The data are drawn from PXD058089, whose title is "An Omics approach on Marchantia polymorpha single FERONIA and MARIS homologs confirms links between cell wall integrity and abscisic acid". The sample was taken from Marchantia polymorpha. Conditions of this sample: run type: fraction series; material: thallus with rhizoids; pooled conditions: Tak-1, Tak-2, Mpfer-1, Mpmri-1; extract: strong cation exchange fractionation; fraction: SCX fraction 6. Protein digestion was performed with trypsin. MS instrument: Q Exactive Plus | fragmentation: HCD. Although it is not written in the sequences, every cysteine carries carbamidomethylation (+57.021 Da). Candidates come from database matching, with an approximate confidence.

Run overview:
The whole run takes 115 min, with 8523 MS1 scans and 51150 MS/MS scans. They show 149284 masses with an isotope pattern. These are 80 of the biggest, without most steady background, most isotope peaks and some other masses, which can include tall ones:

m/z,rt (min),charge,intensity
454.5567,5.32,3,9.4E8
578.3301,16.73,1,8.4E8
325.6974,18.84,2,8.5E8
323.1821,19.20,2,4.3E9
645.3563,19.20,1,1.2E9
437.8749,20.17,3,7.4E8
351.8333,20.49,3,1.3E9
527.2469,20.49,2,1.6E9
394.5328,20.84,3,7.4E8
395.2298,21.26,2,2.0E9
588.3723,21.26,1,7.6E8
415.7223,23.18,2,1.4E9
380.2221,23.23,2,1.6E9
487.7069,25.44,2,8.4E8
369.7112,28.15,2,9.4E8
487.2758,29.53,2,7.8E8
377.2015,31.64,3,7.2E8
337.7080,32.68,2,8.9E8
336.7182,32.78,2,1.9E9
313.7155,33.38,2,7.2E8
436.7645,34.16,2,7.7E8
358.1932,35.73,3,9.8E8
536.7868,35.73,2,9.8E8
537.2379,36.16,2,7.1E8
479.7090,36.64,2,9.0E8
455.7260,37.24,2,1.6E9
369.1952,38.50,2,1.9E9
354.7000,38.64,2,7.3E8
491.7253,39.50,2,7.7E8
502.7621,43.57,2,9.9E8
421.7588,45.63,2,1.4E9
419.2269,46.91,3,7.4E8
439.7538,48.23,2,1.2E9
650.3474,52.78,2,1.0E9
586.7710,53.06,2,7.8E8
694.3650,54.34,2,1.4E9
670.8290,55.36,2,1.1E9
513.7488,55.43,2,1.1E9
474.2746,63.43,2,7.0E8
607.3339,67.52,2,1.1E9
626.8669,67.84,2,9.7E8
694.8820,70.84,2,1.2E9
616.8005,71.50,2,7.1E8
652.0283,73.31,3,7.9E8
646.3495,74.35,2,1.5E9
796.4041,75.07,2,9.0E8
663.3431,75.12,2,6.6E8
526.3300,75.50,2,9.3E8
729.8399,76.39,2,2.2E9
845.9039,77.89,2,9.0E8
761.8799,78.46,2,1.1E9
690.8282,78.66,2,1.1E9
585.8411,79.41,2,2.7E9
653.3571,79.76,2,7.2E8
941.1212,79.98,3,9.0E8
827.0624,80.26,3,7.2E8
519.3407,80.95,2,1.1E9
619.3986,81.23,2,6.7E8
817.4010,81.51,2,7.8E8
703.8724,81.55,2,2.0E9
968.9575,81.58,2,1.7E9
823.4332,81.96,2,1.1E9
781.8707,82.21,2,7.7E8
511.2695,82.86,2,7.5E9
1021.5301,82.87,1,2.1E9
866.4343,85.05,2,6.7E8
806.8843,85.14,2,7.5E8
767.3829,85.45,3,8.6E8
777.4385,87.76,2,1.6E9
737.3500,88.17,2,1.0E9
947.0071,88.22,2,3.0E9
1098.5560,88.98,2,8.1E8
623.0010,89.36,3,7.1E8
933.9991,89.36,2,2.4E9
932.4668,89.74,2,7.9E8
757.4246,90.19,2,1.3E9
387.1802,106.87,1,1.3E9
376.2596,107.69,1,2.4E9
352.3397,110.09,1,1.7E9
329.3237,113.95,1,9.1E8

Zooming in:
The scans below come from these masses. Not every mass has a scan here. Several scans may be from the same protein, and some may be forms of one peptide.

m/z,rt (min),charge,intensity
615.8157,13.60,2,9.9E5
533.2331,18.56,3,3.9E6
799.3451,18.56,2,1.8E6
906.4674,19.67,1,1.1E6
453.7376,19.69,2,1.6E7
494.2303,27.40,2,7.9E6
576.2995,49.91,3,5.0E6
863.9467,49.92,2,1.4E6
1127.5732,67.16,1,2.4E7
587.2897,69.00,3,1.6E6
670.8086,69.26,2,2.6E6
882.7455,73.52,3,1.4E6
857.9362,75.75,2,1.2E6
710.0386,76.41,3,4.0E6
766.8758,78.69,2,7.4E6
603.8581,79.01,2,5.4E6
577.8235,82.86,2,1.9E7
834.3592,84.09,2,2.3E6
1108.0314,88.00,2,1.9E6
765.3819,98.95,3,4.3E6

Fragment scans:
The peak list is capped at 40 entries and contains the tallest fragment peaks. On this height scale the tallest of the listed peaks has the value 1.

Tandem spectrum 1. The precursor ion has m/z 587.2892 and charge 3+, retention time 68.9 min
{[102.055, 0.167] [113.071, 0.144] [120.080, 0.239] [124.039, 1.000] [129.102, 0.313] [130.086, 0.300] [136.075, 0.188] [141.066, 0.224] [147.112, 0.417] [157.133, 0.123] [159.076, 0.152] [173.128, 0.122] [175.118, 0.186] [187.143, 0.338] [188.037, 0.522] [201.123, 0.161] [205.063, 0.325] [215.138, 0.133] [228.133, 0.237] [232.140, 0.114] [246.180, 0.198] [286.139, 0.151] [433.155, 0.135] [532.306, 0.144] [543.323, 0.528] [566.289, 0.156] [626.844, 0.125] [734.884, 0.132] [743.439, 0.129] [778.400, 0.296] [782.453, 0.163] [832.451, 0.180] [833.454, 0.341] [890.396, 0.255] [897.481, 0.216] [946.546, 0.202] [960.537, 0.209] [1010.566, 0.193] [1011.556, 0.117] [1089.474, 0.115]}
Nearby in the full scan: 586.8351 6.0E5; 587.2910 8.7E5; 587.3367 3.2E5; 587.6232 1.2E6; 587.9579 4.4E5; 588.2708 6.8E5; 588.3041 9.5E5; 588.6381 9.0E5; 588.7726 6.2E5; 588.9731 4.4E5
Marked peaks: E immonium = 102.055 | y1-H2O = 129.102 | y1-NH3 = 130.086 | b2-CH4SO = 141.066 | y1 = 147.112 | y4-NH3^2+ = 201.123 | b2 = 205.063 | y2 = 246.180 | SSEE internal = 433.155 | y5 = 532.306 | y11^2+ = 626.844 | y13^2+ = 734.884 | y14^2+ = 778.400 | y7 = 782.453 | y8 = 897.481 | y9 = 1010.566
Peptide call: GM(ox)SSEEIIDHINTAVK - secure

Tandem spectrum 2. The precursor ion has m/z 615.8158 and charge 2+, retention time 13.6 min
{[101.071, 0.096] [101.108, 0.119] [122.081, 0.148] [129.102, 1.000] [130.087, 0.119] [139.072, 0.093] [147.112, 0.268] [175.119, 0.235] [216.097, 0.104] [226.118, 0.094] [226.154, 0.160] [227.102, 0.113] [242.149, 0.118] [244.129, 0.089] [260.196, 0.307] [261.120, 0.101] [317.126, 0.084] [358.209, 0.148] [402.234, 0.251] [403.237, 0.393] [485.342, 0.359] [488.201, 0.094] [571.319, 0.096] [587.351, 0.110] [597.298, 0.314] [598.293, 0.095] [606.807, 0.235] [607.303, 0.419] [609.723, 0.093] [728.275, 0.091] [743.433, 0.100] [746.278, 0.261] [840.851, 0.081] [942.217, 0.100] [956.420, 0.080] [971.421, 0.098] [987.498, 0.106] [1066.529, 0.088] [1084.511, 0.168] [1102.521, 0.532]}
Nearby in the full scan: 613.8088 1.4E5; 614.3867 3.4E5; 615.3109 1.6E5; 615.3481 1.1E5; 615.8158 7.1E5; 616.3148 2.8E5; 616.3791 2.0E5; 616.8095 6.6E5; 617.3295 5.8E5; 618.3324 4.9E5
Marked peaks: a1 = 101.108 | y1-H2O = 129.102 | y1-NH3 = 130.087 | y1 = 147.112 | b2-H2O = 226.118 | PK internal = 226.154 | b2-NH3 = 227.102 | b2 = 244.129 | y2 = 260.196 | y4 = 485.342 | b4 = 488.201 | precursor-H2O^2+ = 606.807 | precursor-NH3^2+ = 607.303 | b6-H2O = 728.275 | y6 = 743.433 | b6 = 746.278 | b8 = 971.421 | y8 = 987.498 | b9 = 1084.511 | y9 = 1102.521
Peptide call: KDEDEEPKLK - secure

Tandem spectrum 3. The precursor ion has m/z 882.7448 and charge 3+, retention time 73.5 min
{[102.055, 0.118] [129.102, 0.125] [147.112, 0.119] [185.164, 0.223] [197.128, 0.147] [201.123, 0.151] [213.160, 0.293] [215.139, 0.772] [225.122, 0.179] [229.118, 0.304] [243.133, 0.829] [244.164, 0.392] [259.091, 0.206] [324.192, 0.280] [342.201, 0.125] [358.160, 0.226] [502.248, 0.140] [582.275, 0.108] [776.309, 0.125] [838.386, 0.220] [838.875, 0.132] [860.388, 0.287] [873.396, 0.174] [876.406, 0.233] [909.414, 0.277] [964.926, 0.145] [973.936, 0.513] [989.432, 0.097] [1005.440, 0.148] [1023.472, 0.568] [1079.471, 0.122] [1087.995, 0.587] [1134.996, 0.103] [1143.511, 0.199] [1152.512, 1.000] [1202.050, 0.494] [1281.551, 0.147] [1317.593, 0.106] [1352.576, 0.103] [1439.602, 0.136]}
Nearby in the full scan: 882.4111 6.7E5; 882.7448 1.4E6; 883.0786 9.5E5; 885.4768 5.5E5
Marked peaks: a1 = 102.055 | y1-H2O = 129.102 | y1 = 147.112 | LV-CO internal = 185.164 | VE-CO internal = 201.123 | LV internal = 213.160 | a2 = 215.139 | b2-H2O = 225.122 | VE internal = 229.118 | b2 = 243.133 | y2 = 244.164 | EE internal = 259.091 | b3-H2O = 324.192 | b3 = 342.201 | VEE internal = 358.160 | y4 = 502.248 | b5-H2O = 582.275 | precursor-H2O^3+ = 876.406 | y15^2+ = 909.414 | y16-H2O^2+ = 964.926 | y16^2+ = 973.936 | y8 = 989.432 | y17^2+ = 1023.472 | y18-NH3^2+ = 1079.471 | y18^2+ = 1087.995 | y19-H2O^2+ = 1143.511 | y19^2+ = 1152.512 | y20^2+ = 1202.050
Peptide call: ELVEEVEEEEIEAKKDEDEEPK isolated at M+1 - secure

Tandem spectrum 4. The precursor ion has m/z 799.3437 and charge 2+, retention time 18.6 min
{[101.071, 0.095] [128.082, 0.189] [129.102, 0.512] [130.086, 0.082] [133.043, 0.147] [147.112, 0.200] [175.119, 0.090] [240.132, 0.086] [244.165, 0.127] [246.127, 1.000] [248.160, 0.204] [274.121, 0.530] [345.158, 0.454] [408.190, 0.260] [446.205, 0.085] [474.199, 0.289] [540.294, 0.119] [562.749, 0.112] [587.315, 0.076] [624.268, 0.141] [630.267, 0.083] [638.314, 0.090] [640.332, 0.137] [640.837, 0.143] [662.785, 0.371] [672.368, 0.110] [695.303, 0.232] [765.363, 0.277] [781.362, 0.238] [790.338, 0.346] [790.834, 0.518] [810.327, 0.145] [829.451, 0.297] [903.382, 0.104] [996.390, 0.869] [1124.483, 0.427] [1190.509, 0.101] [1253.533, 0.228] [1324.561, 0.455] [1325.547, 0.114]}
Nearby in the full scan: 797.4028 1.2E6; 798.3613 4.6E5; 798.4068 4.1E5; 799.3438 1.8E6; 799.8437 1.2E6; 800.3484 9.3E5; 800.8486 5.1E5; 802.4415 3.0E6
Marked peaks: y1-H2O = 129.102 | y1-NH3 = 130.086 | a1 = 133.043 | y1 = 147.112 | a2 = 246.127 | y2 = 248.160 | b2 = 274.121 | b3 = 345.158 | y3 = 408.190 | a4 = 446.205 | b4 = 474.199 | y10^2+ = 562.749 | y5 = 624.268 | y12^2+ = 662.785 | y6 = 695.303 | precursor-H2O^2+ = 790.338 | precursor-NH3^2+ = 790.834 | y7 = 810.327 | b8 = 903.382 | y9 = 996.390 | y10 = 1124.483 | b11 = 1190.509 | y11 = 1253.533 | y12 = 1324.561
Peptide call: CIAEKGEDASECTK - secure

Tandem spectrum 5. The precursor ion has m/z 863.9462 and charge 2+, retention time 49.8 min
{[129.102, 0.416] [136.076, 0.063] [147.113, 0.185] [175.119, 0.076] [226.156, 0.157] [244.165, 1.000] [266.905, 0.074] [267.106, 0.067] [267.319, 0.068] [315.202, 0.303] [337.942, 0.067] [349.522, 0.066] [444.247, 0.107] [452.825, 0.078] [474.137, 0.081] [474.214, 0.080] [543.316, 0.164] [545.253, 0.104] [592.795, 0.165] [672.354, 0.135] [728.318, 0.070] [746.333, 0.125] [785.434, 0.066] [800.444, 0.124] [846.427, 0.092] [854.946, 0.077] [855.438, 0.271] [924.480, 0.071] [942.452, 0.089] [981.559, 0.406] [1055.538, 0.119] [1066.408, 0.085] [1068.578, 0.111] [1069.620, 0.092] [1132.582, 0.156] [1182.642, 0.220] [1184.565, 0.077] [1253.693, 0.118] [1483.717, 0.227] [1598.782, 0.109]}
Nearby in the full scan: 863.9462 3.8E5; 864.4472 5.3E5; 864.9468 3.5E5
Marked peaks: y1-H2O = 129.102 | y1 = 147.113 | y2-H2O = 226.156 | y2 = 244.165 | y3 = 315.202 | y4 = 444.247 | b4 = 474.214 | y5 = 543.316 | b5 = 545.253 | b11^2+ = 592.795 | y6 = 672.354 | b7-H2O = 728.318 | b7 = 746.333 | y7 = 785.434 | precursor-H2O^2+ = 854.946 | precursor-NH3^2+ = 855.438 | b9 = 942.452 | y9 = 981.559 | b10 = 1055.538 | y10 = 1068.578 | y11 = 1182.642 | b11 = 1184.565 | y12 = 1253.693 | b14 = 1483.717 | y15 = 1598.782
Peptide call: KSEEANSPVIEVEAPK - secure

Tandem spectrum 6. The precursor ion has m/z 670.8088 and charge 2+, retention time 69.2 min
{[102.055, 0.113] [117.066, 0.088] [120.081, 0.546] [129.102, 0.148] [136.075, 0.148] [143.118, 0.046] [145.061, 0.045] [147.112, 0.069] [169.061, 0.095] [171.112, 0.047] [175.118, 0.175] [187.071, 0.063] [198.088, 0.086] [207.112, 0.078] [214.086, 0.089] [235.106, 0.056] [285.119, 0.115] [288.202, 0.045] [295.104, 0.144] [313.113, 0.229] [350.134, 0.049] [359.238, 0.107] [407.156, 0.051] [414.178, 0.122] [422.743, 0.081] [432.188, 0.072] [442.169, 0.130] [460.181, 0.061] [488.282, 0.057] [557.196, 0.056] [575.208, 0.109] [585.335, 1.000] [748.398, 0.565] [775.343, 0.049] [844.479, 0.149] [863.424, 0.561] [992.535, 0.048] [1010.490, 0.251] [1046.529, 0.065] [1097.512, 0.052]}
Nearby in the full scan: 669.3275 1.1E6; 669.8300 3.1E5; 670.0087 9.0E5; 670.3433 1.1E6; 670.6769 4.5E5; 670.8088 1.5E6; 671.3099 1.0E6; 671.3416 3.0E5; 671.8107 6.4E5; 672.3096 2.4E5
Marked peaks: a1 = 102.055 | GS-CO internal = 117.066 | F immonium = 120.081 | Y immonium = 136.075 | GS internal = 145.061 | b2-H2O = 169.061 | y1 = 175.118 | b2 = 187.071 | SF-CO internal = 207.112 | SF internal = 235.106 | y2 = 288.202 | b4-H2O = 313.113 | SFD internal = 350.134 | y3 = 359.238 | GSFD internal = 407.156 | b5-H2O = 460.181 | y4 = 488.282 | b6-H2O = 575.208 | y5 = 585.335 | y6 = 748.398 | y7 = 863.424 | y8 = 1010.490
Peptide call: EGGSFDYPEALR - secure

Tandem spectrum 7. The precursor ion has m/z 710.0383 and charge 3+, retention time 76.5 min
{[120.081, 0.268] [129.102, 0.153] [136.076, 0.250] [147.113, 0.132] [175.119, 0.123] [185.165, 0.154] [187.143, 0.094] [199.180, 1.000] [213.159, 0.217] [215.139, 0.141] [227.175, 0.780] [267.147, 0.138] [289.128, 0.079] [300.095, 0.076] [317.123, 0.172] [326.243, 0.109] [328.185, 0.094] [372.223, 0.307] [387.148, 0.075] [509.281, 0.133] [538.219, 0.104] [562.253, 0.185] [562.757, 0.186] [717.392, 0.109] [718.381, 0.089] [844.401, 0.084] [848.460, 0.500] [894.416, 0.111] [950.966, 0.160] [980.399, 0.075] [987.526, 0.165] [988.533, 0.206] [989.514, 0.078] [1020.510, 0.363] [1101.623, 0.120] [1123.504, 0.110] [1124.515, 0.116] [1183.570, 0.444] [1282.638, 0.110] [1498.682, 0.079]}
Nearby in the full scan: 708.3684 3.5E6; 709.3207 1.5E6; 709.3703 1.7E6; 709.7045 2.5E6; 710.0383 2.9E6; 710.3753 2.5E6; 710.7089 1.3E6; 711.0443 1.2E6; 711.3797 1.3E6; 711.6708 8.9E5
Marked peaks: y1-H2O = 129.102 | Y immonium = 136.076 | y1 = 147.113 | LT-CO internal = 187.143 | a2 = 199.180 | LT internal = 215.139 | b2 = 227.175 | y3 = 372.223 | y4 = 509.281 | y7 = 848.460 | y16^2+ = 894.416 | y17^2+ = 950.966 | y9 = 1020.510 | y10 = 1183.570 | y11 = 1282.638
Peptide call: ILLTSTSEVYGDPLEHPQK isolated at M+1 - secure

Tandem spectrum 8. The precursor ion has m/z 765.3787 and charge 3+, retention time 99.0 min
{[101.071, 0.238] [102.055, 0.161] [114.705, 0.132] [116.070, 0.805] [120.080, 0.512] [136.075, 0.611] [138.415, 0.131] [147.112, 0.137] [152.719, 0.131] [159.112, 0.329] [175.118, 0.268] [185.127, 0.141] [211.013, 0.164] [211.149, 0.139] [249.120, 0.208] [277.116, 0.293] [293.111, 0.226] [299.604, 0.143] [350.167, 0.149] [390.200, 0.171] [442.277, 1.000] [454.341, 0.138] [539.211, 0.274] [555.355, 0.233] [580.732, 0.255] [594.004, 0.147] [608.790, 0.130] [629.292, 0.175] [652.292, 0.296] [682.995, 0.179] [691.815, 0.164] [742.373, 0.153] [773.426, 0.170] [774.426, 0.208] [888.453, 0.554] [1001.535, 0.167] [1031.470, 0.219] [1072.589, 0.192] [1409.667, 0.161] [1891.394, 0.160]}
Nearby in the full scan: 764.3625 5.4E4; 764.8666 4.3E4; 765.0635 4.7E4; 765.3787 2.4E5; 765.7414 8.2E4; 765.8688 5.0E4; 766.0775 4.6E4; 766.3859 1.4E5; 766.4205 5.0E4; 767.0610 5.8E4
Marked peaks: none made
Peptide call: none found

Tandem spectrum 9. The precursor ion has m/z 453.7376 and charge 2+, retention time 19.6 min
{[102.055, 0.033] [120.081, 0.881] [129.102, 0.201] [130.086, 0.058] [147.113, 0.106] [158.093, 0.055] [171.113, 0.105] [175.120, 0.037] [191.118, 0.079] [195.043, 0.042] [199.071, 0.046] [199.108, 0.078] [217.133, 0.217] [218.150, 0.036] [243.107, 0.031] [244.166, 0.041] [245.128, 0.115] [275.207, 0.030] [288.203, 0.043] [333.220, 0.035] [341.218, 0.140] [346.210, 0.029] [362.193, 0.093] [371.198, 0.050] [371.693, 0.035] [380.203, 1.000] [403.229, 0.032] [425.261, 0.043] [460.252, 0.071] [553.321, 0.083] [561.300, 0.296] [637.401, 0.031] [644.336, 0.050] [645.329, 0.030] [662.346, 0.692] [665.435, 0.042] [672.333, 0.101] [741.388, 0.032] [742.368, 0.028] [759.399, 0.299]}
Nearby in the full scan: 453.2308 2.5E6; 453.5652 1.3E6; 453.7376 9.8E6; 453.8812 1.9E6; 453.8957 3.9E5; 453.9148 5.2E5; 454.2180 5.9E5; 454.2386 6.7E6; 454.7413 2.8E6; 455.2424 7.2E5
Marked peaks: F immonium = 120.081 | y1-H2O = 129.102 | y1-NH3 = 130.086 | y1 = 147.113 | PT-CO internal = 171.113 | PT internal = 199.108 | a2 = 217.133 | y2 = 218.150 | NQ internal = 243.107 | b2 = 245.128 | y3 = 346.210 | y7-H2O^2+ = 371.198 | y7-NH3^2+ = 371.693 | y7^2+ = 380.203 | y4 = 460.252 | y5 = 561.300 | y6-H2O = 644.336 | y6 = 662.346 | y7-H2O = 741.388 | y7-NH3 = 742.368 | y7 = 759.399
Peptide call: FPTTNQAK - secure

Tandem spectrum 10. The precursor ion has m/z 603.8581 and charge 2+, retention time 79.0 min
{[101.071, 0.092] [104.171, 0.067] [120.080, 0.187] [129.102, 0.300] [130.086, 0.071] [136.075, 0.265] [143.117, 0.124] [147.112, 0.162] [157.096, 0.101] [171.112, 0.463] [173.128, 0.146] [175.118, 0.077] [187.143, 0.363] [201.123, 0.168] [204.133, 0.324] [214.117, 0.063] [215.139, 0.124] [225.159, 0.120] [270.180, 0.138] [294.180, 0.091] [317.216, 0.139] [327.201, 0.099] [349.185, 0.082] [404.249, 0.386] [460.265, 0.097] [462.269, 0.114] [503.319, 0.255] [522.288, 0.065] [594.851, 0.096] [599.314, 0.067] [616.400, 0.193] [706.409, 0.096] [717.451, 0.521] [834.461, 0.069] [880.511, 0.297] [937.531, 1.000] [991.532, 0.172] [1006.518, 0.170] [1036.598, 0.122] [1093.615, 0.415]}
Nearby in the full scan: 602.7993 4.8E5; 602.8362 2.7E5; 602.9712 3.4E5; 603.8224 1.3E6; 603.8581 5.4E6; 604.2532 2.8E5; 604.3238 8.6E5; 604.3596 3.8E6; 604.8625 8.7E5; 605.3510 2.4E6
Marked peaks: F immonium = 120.080 | y1-H2O = 129.102 | y1-NH3 = 130.086 | a2 = 143.117 | y1 = 147.112 | GV internal = 157.096 | b2 = 171.112 | TV-CO internal = 173.128 | TV internal = 201.123 | b3 = 270.180 | y8-H2O^2+ = 460.265 | y4 = 503.319 | b10-NH3^2+ = 522.288 | precursor-H2O^2+ = 594.851 | y8 = 937.531 | y9 = 1036.598 | y10 = 1093.615
Peptide call: IGVFSTVDIKK - probable

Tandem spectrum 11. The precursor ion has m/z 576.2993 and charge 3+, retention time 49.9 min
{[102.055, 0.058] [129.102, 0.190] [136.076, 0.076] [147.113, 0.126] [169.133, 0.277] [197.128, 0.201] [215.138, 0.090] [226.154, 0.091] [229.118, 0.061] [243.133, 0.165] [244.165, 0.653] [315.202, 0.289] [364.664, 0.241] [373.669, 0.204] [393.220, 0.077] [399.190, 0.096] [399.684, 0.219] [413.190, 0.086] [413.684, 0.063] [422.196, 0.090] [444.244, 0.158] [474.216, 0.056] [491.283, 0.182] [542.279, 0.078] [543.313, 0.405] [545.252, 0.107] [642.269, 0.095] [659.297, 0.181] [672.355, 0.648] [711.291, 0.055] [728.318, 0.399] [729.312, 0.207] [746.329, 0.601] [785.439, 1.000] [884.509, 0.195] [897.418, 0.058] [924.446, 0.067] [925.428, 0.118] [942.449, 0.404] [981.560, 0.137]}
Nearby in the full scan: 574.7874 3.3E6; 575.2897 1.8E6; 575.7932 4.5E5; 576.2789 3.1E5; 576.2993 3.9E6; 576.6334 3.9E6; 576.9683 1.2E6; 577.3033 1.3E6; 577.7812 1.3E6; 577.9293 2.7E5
Same neutral mass as scan 5, in a different charge state and at about the same time. The peaks in common include that scan's y1, y2, y3, y4, y5, y6, y7 and y9.
Marked peaks: E immonium = 102.055 | y1-H2O = 129.102 | y1 = 147.113 | PV-CO internal = 169.133 | PV internal = 197.128 | IE-CO internal = 215.138 | y2-H2O = 226.154 | EV internal = 229.118 | IE internal = 243.133 | y2 = 244.165 | y3 = 315.202 | b7-H2O^2+ = 364.664 | b7^2+ = 373.669 | y7^2+ = 393.220 | b8-H2O^2+ = 413.190 | b8-NH3^2+ = 413.684 | b8^2+ = 422.196 | y4 = 444.244 | b4 = 474.216 | y9^2+ = 491.283 | y5 = 543.313 | b5 = 545.252 | b6-NH3 = 642.269 | b6 = 659.297 | y6 = 672.355 | b7-H2O = 728.318 | b7 = 746.329 | y7 = 785.439 | y8 = 884.509 | b9-H2O = 924.446 | b9-NH3 = 925.428 | b9 = 942.449 | y9 = 981.560
Peptide call: KSEEANSPVIEVEAPK - secure

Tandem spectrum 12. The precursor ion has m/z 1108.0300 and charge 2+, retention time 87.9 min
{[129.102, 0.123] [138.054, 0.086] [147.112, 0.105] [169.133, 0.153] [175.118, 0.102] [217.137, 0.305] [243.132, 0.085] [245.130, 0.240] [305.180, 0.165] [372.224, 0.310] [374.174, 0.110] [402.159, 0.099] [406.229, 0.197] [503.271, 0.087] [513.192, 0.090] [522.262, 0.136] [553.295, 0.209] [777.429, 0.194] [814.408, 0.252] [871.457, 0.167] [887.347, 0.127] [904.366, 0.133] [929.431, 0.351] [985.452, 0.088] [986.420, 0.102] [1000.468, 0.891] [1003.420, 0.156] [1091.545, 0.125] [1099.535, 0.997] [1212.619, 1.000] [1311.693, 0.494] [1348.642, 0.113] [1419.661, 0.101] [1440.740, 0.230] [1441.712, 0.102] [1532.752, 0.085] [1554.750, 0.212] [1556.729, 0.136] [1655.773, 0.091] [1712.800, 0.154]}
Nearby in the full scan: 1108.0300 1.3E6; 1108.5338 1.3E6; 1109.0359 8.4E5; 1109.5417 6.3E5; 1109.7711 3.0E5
Marked peaks: y1-H2O = 129.102 | y1 = 147.112 | a2 = 217.137 | b2 = 245.130 | y3 = 305.180 | b3 = 374.174 | EGTN internal = 402.159 | y4 = 406.229 | y5 = 553.295 | y7 = 814.408 | b8-NH3 = 887.347 | b8 = 904.366 | y8 = 929.431 | b9-NH3 = 986.420 | y9 = 1000.468 | y10 = 1099.535 | y11 = 1212.619 | y12 = 1311.693 | y13 = 1440.740 | y14 = 1554.750
Peptide call: LMEEGTNEVIVADNFFTGTK - secure

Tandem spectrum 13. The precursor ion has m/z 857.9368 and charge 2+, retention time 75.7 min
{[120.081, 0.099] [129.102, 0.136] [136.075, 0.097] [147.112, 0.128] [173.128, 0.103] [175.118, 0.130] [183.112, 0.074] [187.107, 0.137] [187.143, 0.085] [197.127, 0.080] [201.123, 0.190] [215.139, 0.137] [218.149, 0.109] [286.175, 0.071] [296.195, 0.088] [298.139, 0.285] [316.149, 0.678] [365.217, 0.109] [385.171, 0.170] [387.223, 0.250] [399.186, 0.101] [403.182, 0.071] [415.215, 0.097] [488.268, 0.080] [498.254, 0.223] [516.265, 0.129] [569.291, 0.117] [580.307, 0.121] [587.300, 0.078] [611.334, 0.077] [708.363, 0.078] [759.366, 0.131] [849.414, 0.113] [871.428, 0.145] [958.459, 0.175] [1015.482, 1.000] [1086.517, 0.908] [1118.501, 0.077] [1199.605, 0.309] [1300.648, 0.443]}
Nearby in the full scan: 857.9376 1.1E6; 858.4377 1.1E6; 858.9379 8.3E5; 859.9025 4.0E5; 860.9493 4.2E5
Marked peaks: F immonium = 120.081 | y1-H2O = 129.102 | Y immonium = 136.075 | y1 = 147.112 | a2 = 173.128 | b2-H2O = 183.112 | TL-CO internal = 187.143 | TL-H2O internal = 197.127 | b2 = 201.123 | TL internal = 215.139 | y2 = 218.149 | TLA internal = 286.175 | b3-H2O = 298.139 | b3 = 316.149 | y3 = 365.217 | a4 = 387.223 | SDVT internal = 403.182 | b4 = 415.215 | a5 = 488.268 | b5-H2O = 498.254 | b5 = 516.265 | y5 = 580.307 | b6-H2O = 611.334 | y6 = 708.363 | precursor-NH3^2+ = 849.414 | y7 = 871.428 | y8 = 958.459 | y9 = 1015.482 | y10 = 1086.517 | y11 = 1199.605 | y12 = 1300.648
Peptide call: LSDVTLAGSYQNTFAK - secure

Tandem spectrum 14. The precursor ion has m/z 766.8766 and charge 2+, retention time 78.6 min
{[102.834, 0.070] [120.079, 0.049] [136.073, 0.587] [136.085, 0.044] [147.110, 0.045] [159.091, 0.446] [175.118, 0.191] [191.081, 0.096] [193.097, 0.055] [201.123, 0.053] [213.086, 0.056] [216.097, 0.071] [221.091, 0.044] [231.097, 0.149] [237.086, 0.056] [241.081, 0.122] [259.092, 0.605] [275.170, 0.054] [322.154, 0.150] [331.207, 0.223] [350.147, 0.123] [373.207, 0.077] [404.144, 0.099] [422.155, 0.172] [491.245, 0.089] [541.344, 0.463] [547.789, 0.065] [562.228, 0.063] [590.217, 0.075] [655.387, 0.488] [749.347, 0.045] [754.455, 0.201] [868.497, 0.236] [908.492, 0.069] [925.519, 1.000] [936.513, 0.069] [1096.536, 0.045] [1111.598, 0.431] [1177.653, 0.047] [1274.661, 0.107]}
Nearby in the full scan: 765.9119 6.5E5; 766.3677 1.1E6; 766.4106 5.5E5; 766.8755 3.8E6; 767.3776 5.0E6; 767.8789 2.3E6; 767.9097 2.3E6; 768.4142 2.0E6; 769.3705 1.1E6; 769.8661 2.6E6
Marked peaks: Y immonium = 136.073 | W immonium = 159.091 | y1 = 175.118 | a2 = 231.097 | b2-H2O = 241.081 | b2 = 259.092 | YW-CO internal = 322.154 | y3 = 331.207 | YW internal = 350.147 | b3-H2O = 404.144 | b3 = 422.155 | y5 = 541.344 | y10-NH3^2+ = 547.789 | b4-H2O = 590.217 | y6 = 655.387 | y7 = 754.455 | y8 = 868.497 | y9-NH3 = 908.492 | y9 = 925.519 | y10 = 1111.598 | y11 = 1274.661
Peptide call: EEYWGNVNPIGVR - secure

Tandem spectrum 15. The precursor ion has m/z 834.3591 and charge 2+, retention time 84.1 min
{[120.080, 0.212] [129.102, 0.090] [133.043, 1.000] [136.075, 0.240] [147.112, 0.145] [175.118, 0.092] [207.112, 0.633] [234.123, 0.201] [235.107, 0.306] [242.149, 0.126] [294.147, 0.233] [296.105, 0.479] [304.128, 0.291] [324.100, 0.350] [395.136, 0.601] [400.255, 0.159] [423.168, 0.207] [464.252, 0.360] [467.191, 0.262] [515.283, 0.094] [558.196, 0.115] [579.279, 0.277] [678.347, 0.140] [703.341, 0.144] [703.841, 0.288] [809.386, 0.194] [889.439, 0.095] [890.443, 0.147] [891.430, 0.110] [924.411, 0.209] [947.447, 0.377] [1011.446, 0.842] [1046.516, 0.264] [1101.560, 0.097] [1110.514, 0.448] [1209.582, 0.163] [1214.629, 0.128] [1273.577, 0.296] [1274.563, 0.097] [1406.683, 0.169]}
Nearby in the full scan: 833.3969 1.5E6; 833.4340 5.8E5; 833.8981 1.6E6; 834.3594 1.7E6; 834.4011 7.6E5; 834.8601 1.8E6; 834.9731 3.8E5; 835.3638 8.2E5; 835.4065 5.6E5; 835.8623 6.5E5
Marked peaks: F immonium = 120.080 | y1-H2O = 129.102 | C(cam) immonium = 133.043 | Y immonium = 136.075 | y1 = 147.112 | a2 = 207.112 | b2 = 235.107 | y2 = 294.147 | CY-CO internal = 296.105 | CY internal = 324.100 | b3 = 395.136 | y4-CH4SO = 400.255 | CYV internal = 423.168 | y4 = 464.252 | y5-CH4SO = 515.283 | b4 = 558.196 | y5 = 579.279 | y6 = 678.347 | y7 = 809.386 | y8 = 924.411 | y9-CH4SO = 947.447 | y9 = 1011.446 | y10-CH4SO = 1046.516 | y10 = 1110.514 | y11-CH4SO = 1209.582 | y11 = 1273.577
Peptide call: SFCYVSDMVDGLM(ox)K - secure

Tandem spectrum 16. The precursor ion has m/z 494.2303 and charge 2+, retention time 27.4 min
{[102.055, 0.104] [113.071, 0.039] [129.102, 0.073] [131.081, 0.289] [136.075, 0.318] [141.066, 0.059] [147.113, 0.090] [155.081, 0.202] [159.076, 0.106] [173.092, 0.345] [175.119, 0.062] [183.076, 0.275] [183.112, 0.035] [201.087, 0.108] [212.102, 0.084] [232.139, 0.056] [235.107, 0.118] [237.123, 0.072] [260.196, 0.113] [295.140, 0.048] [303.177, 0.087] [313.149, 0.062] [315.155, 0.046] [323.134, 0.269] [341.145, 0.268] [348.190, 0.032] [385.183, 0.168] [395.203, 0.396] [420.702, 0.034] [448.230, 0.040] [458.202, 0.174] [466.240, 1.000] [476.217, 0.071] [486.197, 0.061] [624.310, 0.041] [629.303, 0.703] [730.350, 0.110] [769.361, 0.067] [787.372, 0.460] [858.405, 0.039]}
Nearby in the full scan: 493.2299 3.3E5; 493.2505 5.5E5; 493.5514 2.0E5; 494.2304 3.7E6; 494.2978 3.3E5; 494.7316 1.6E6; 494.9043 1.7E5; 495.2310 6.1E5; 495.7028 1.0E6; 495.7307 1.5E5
Marked peaks: a1 = 102.055 | GT-CO internal = 131.081 | Y immonium = 136.075 | GT-H2O internal = 141.066 | GT internal = 159.076 | a2 = 173.092 | b2-H2O = 183.076 | b2 = 201.087 | YA internal = 235.107 | y5^2+ = 315.155 | b4-H2O = 341.145 | y7-H2O^2+ = 385.183 | y3 = 395.203 | y8-H2O^2+ = 420.702 | y4-H2O = 448.230 | y4 = 466.240 | y5 = 629.303 | y6 = 730.350 | y7-H2O = 769.361 | y7 = 787.372 | y8 = 858.405
Peptide call: EAGTYAGRY - secure

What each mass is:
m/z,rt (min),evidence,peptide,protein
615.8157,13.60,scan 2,KDEDEEPKLK,Uncharacterized protein (A0A176VRU7)
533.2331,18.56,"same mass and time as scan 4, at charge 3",CIAEKGEDASECTK,Uncharacterized protein (A0A176VRU7)
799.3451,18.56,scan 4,CIAEKGEDASECTK,Uncharacterized protein (A0A176VRU7)
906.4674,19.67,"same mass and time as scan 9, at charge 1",FPTTNQAK,Uncharacterized protein (A0A176VRU7)
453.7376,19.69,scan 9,FPTTNQAK,Uncharacterized protein (A0A176VRU7)
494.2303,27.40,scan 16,EAGTYAGRY,Uncharacterized protein (A0A176VRU7)
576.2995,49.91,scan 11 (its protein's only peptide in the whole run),KSEEANSPVIEVEAPK,Uncharacterized protein (A0A176W8Y7) (rests on one peptide)
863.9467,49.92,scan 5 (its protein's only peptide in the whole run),KSEEANSPVIEVEAPK,Uncharacterized protein (A0A176W8Y7) (rests on one peptide)
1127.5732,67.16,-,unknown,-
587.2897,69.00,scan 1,GM(ox)SSEEIIDHINTAVK,SSD domain-containing protein (A0A176WMK2)
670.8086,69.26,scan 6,EGGSFDYPEALR,SSD domain-containing protein (A0A176WMK2)
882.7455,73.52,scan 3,ELVEEVEEEEIEAKKDEDEEPK isolated at M+1,Uncharacterized protein (A0A176VRU7)
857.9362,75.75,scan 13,LSDVTLAGSYQNTFAK,SSD domain-containing protein (A0A176WMK2)
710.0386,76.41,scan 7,ILLTSTSEVYGDPLEHPQK isolated at M+1,UDP-glucuronate decarboxylase (A0A176VXS0)
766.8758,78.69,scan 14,EEYWGNVNPIGVR,UDP-glucuronate decarboxylase (A0A176VXS0)
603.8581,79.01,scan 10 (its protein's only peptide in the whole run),IGVFSTVDIKK,Histone-lysine N-methyltransferase (A0AAF6AM11) (rests on one peptide)
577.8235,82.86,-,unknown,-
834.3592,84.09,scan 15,SFCYVSDMVDGLM(ox)K,UDP-glucuronate decarboxylase (A0A176VXS0)
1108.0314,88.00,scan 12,LMEEGTNEVIVADNFFTGTK,UDP-glucuronate decarboxylase (A0A176VXS0)
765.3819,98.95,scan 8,unknown,-

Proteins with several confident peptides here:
- Scans 1, 6 and 13: 3 peptides of SSD domain-containing protein (AXG93_4875s1070, A0A176WMK2). These scans cover residues 241-252, 335-350 and 787-802 of its 1176 residues.
- Scans 2, 3, 4, 9 and 16: 5 peptides of Uncharacterized protein (AXG93_4316s1260, A0A176VRU7). These scans cover residues 105-128, 143-150, 162-175 and 197-205 of its 205 residues.
- Scans 7, 12, 14 and 15: 4 peptides of UDP-glucuronate decarboxylase (AXG93_812s1140, A0A176VXS0). These scans cover residues 52-71, 142-173 and 243-256 of its 347 residues.